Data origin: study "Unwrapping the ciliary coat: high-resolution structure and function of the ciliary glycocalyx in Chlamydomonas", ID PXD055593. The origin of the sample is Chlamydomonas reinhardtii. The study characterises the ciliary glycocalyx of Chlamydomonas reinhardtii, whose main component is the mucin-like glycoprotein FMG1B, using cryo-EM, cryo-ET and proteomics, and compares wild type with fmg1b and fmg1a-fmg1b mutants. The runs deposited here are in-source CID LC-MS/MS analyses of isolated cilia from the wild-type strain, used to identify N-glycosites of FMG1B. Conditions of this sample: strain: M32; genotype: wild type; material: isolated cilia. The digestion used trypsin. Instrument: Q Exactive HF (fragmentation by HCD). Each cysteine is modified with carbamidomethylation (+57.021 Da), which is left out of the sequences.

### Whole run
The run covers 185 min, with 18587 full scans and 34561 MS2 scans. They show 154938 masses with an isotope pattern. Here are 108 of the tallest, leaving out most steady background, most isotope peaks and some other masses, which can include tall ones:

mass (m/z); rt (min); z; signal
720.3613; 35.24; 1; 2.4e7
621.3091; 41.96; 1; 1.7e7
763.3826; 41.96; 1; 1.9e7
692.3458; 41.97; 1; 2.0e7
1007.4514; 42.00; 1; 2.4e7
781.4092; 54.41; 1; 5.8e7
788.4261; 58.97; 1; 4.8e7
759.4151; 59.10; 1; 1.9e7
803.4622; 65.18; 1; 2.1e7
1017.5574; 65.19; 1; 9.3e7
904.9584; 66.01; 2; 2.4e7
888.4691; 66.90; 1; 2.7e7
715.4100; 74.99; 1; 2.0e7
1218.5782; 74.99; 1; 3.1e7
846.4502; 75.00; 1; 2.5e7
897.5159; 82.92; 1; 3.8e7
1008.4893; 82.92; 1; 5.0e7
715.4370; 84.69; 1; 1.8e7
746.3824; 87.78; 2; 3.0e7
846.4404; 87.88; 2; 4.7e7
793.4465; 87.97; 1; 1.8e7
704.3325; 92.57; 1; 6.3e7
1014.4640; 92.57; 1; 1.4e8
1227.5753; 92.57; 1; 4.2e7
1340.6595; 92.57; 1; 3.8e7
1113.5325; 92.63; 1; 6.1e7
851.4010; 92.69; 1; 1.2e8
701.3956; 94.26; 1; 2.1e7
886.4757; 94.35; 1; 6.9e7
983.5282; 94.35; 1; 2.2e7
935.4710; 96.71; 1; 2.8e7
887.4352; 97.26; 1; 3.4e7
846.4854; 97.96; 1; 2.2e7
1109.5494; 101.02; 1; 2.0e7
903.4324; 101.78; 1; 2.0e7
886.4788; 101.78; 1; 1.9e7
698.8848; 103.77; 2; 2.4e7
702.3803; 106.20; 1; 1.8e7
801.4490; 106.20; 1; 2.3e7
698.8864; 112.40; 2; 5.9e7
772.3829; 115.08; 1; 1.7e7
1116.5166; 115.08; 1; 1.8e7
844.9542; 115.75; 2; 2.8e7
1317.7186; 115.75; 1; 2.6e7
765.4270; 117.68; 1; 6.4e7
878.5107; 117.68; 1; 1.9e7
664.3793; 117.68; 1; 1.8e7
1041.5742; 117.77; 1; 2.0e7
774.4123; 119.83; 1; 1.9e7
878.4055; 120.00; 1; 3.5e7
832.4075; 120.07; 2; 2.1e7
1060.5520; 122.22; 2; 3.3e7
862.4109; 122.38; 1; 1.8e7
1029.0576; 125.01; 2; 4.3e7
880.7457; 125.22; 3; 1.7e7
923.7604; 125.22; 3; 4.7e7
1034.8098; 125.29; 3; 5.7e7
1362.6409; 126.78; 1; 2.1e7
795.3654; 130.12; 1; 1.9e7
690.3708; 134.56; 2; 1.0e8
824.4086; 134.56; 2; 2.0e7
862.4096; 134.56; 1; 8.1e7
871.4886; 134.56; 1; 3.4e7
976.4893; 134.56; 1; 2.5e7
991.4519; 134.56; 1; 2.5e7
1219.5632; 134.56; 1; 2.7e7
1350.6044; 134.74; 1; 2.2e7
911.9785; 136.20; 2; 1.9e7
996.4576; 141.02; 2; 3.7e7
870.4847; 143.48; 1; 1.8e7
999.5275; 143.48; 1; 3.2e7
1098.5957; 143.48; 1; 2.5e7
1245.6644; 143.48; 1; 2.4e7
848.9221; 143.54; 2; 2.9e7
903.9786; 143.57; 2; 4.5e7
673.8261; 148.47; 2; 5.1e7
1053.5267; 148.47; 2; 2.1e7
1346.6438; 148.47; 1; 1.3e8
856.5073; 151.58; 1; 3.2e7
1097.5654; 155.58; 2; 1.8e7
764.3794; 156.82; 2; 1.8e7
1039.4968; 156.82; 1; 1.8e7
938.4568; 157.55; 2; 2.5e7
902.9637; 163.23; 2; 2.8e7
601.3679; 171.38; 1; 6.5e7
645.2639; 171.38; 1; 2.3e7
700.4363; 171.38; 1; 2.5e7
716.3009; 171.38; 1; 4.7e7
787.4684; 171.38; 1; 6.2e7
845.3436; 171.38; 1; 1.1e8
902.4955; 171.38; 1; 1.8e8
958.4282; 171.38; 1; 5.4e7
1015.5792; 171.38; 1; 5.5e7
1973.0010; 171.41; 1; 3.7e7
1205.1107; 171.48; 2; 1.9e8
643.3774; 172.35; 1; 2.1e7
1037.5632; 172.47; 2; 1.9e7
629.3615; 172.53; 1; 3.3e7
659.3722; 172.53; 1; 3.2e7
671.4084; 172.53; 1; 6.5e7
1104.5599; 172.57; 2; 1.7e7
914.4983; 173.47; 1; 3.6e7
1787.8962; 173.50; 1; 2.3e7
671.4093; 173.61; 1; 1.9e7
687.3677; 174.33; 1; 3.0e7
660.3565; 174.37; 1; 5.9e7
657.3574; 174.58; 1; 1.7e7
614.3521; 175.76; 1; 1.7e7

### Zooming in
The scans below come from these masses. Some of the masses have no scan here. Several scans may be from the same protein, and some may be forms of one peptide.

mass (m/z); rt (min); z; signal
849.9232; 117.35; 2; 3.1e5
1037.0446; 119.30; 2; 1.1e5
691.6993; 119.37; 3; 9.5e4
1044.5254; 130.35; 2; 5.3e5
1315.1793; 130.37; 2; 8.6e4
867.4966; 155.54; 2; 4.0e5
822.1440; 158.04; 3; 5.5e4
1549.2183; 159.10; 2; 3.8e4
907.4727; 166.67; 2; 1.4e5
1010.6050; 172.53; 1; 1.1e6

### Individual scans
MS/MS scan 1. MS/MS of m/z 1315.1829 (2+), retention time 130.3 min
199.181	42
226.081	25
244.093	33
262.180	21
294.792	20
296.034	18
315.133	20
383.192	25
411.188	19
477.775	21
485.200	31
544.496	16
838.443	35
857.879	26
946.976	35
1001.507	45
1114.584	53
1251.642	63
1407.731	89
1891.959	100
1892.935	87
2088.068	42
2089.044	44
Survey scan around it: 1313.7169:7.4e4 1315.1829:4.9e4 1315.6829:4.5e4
Ions assigned: 199.181 is a2, 226.081 is EN-H2O internal, 244.093 is EN internal, 315.133 is ENA internal, 485.200 is PSAND internal, 838.443 is y8, 1001.507 is y9, 1114.584 is y10, 1251.642 is y11, 1407.731 is y13, 1891.959 is y18, 2088.068 is y20
Proposed sequence: LLENAPVPSANDGVHLYGTSFATVR selected as M+1 0.70; LLENAPVPSAN(deam)DGVHLYGTSFATVR 0.15
The extra dalton could be deamidation or an isotope peak.

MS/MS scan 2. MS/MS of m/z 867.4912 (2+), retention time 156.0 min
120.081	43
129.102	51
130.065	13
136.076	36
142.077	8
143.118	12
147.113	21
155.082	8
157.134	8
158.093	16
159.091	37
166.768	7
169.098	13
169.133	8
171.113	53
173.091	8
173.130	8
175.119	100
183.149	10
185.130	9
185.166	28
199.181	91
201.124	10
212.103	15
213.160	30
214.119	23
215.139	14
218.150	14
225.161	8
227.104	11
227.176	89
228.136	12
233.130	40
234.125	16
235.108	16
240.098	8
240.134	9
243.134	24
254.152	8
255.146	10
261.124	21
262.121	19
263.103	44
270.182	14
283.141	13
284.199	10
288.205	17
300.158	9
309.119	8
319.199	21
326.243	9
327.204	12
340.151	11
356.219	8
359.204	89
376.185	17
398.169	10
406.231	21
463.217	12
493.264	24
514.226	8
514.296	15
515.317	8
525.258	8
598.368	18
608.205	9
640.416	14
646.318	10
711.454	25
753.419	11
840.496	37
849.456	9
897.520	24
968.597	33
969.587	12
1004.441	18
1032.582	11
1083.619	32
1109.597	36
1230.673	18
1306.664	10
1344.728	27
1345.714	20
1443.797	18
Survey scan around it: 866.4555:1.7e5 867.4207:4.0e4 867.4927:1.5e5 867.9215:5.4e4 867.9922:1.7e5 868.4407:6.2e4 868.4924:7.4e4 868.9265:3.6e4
Ions assigned: 143.118 is a2, 158.093 is y1-NH3, 171.113 is b2, 175.119 is y1, 270.182 is b3, 288.205 is y2, 514.296 is y4, 840.496 is y8, 897.520 is y9, 1109.597 is y11
Proposed sequence: VAVLELPDGGAVVPELR 0.99

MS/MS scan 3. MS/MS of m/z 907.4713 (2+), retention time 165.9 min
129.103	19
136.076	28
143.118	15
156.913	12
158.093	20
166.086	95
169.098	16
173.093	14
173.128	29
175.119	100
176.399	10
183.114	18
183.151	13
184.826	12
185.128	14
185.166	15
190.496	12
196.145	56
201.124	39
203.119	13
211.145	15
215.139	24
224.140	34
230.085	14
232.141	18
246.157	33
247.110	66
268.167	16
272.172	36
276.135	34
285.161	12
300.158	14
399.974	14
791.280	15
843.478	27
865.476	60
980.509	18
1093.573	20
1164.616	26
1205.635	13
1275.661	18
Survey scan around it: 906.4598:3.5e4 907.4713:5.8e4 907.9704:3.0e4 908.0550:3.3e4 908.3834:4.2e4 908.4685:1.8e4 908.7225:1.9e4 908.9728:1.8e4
Ions assigned: 136.076 is imm. Y, 158.093 is y1-NH3, 175.119 is y1, 183.114 is b2-CH4SO, 246.157 is y2, 247.110 is b2, 865.476 is y7, 980.509 is y8, 1093.573 is y9, 1164.616 is y10, 1275.661 is y11-NH3
Proposed sequence: VM(ox)FQQALDYLTLEAR 0.99

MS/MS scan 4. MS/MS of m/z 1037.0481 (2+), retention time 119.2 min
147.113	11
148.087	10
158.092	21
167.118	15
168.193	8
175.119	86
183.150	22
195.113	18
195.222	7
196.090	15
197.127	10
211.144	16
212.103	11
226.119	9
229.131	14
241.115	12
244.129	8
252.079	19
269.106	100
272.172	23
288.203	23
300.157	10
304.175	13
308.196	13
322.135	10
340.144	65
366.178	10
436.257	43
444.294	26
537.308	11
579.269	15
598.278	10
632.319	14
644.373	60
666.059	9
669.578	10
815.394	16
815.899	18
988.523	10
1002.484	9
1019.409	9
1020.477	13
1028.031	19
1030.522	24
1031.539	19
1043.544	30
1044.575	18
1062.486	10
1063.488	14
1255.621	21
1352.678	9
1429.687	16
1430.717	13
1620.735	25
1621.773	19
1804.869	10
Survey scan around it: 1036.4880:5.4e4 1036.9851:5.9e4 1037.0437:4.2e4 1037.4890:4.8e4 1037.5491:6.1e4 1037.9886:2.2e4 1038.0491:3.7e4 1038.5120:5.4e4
Ions assigned: 158.092 is y1-NH3, 167.118 is a2, 175.119 is y1, 195.113 is b2, 229.131 is y2-NH3, 300.157 is LDA internal, 308.196 is b3, 436.257 is b4, 444.294 is y4, 644.373 is y6, 815.394 is b15 2+, 815.899 is b15 2+ M+1, 988.523 is y18 2+, 1028.031 is parent-H2O 2+, 1030.522 is b9, 1043.544 is y10, 1255.621 is y12, 1429.687 is b13
Proposed sequence: PPIQPERPDGNLDAEVVAR 0.99

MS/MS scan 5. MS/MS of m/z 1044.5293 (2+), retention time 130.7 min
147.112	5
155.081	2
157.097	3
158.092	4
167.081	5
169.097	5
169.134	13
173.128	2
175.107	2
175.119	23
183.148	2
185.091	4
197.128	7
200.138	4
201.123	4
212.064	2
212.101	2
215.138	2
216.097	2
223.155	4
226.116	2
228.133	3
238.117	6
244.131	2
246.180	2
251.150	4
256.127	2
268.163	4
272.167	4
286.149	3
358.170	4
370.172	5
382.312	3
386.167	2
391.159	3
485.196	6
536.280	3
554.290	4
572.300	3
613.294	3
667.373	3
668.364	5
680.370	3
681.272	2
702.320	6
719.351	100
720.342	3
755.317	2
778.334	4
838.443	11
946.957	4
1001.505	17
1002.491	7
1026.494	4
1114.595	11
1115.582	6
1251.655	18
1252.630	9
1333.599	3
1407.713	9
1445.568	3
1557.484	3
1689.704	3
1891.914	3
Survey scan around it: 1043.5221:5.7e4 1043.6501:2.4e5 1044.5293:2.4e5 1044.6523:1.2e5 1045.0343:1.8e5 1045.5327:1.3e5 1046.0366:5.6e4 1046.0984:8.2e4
Ions assigned: 158.092 is y1-NH3, 169.134 is a2, 175.119 is y1, 197.128 is b2, 238.117 is PSA-H2O internal, 256.127 is PSA internal, 370.172 is PSAN internal, 386.167 is NDGV internal, 485.196 is PSAND internal, 680.370 is y6, 720.342 is b8-H2O, 838.443 is y8, 1001.505 is y9, 1114.595 is y10, 1251.655 is y11, 1407.713 is y13, 1891.914 is y18
Proposed sequence: PVPSANDGVHLYGTSFATVR 0.90

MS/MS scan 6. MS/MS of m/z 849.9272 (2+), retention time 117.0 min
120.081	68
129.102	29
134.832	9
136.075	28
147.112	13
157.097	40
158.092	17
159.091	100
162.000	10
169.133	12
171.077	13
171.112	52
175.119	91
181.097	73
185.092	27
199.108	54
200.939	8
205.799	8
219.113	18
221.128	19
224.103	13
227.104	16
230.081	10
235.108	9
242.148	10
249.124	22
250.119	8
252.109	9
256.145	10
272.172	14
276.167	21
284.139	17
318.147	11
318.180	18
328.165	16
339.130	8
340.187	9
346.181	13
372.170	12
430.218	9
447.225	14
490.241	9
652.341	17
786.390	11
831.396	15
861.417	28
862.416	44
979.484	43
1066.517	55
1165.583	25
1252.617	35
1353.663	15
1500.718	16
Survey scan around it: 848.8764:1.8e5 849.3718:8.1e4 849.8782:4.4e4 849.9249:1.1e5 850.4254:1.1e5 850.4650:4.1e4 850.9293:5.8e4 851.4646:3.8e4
Ions assigned: 120.081 is imm. F, 157.097 is SP-CO internal, 158.092 is y1-NH3, 171.112 is a2, 175.119 is y1, 181.097 is b2-H2O, 185.092 is SP internal, 199.108 is b2, 221.128 is TF-CO internal, 249.124 is TF internal, 318.180 is a3, 328.165 is b3-H2O, 447.225 is b4, 490.241 is y9 2+, 652.341 is y6, 979.484 is y9, 1066.517 is y10, 1165.583 is y11, 1252.617 is y12, 1353.663 is y13
Proposed sequence: PTFTSVSPTEFTSAAR 0.99

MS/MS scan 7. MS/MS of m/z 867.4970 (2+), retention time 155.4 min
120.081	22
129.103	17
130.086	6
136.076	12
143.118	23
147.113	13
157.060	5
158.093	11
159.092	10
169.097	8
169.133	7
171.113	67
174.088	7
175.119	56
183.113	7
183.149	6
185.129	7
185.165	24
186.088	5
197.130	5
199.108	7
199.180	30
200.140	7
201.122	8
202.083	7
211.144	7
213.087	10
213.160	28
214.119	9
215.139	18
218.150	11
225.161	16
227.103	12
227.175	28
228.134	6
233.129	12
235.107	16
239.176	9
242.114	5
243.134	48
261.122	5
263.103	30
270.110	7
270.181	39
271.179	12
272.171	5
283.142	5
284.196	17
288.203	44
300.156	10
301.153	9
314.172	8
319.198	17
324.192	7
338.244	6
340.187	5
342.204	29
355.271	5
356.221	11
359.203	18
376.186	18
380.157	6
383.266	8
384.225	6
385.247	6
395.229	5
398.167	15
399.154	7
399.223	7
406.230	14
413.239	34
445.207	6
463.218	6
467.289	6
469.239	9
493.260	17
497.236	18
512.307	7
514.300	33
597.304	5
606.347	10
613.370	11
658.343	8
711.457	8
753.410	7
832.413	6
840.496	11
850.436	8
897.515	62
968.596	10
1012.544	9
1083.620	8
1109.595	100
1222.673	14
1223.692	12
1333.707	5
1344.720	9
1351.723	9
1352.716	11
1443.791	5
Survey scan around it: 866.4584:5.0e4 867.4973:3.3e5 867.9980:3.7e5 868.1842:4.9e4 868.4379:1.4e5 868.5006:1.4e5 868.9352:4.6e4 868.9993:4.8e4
Same precursor as scan 2. The peaks in common include that scan's b2, b3, y1, y2, y4, y8, y9 and y11.
Ions assigned: 143.118 is a2, 158.093 is y1-NH3, 171.113 is b2, 175.119 is y1, 186.088 is GGA internal, 228.134 is GAV internal, 270.110 is PDG internal, 270.181 is b3, 271.179 is y2-NH3, 284.196 is AVL internal, 288.203 is y2, 324.192 is VLE-H2O internal, 340.187 is ELP internal, 342.204 is VLE internal, 355.271 is a4, 356.221 is LEL internal, 383.266 is b4, 398.167 is PDGGA internal, 413.239 is AVLE internal, 497.236 is PDGGAV internal, 512.307 is b5, 514.300 is y4, 613.370 is y5, 840.496 is y8, 897.515 is y9, 1012.544 is y10, 1109.595 is y11, 1222.673 is y12, 1333.707 is y13-H2O, 1351.723 is y13, 1352.716 is y13 M+1
Proposed sequence: VAVLELPDGGAVVPELR 0.99

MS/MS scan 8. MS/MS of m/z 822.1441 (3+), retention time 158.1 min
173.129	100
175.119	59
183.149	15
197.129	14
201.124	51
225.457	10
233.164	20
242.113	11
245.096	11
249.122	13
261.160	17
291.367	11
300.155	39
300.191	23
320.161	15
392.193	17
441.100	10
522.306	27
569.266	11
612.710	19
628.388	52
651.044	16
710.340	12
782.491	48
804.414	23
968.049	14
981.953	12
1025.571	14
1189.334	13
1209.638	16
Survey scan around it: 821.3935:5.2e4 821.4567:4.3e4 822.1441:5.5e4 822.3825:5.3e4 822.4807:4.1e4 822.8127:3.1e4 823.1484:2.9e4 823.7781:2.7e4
Ions assigned: 173.129 is a2, 175.119 is y1, 197.129 is PV internal, 201.124 is b2, 233.164 is LF-CO internal, 261.160 is LF internal, 300.191 is b3, 628.388 is y11 2+, 782.491 is y7, 1209.638 is b11
Proposed sequence: TVVVDDRIPVDLFGRPLLVNAR 0.60; something unlisted 0.40

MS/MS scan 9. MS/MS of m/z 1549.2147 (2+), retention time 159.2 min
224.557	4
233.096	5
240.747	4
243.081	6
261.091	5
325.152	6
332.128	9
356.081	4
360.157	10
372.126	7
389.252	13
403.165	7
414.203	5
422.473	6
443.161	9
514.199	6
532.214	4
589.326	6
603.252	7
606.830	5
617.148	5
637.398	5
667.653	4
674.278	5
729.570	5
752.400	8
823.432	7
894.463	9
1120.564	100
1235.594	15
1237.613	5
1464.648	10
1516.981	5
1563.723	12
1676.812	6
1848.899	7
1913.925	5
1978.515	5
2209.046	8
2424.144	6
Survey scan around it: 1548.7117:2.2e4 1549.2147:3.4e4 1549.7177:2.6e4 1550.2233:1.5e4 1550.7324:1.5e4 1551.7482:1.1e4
Ions assigned: 233.096 is a2, 243.081 is b2-H2O, 261.091 is b2, 332.128 is MEA internal, 360.157 is PFD internal, 372.126 is b3-H2O, 389.252 is y3, 403.165 is MEAA internal, 443.161 is b4-H2O, 514.199 is b5-H2O, 532.214 is b5, 589.326 is y5, 603.252 is b6, 674.278 is b7, 752.400 is y6, 823.432 is y7, 894.463 is y8, 1120.564 is y10, 1235.594 is y11, 1464.648 is y13, 1563.723 is y14, 1676.812 is y15, 1848.899 is y17
Proposed sequence: EMEAAAAAGSPFDATIVNDDPEAAYAELTR selected as M+1 0.99

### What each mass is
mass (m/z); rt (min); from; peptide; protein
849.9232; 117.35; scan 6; PTFTSVSPTEFTSAAR; adenylate kinase (A0A2K3D425)
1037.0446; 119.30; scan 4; PPIQPERPDGNLDAEVVAR; adenylate kinase (A0A2K3D425)
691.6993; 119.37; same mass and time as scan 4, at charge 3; PPIQPERPDGNLDAEVVAR; adenylate kinase (A0A2K3D425)
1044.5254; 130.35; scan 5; PVPSANDGVHLYGTSFATVR; adenylate kinase (A0A2K3D425)
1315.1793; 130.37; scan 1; LLENAPVPSANDGVHLYGTSFATVR selected as M+1 (uncertain); adenylate kinase (A0A2K3D425)
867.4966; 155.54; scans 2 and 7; VAVLELPDGGAVVPELR; adenylate kinase (A0A2K3D425)
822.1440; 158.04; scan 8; TVVVDDRIPVDLFGRPLLVNAR (uncertain); adenylate kinase (A0A2K3D425), if the peptide is right
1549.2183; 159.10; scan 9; EMEAAAAAGSPFDATIVNDDPEAAYAELTR selected as M+1; adenylate kinase (A0A2K3D425)
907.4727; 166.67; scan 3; VM(ox)FQQALDYLTLEAR; adenylate kinase (A0A2K3D425)
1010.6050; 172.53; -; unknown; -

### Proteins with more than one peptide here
- Scans 1, 2, 3, 4, 5, 6, 7 and 9: 7 peptides of adenylate kinase (CHLRE_12g519950v5, A0A2K3D425). These scans cover residues 370-394, 622-637, 732-761, 883-899, 1384-1402 and 1447-1461 of its 2540 residues. Scan 8 may belong here too.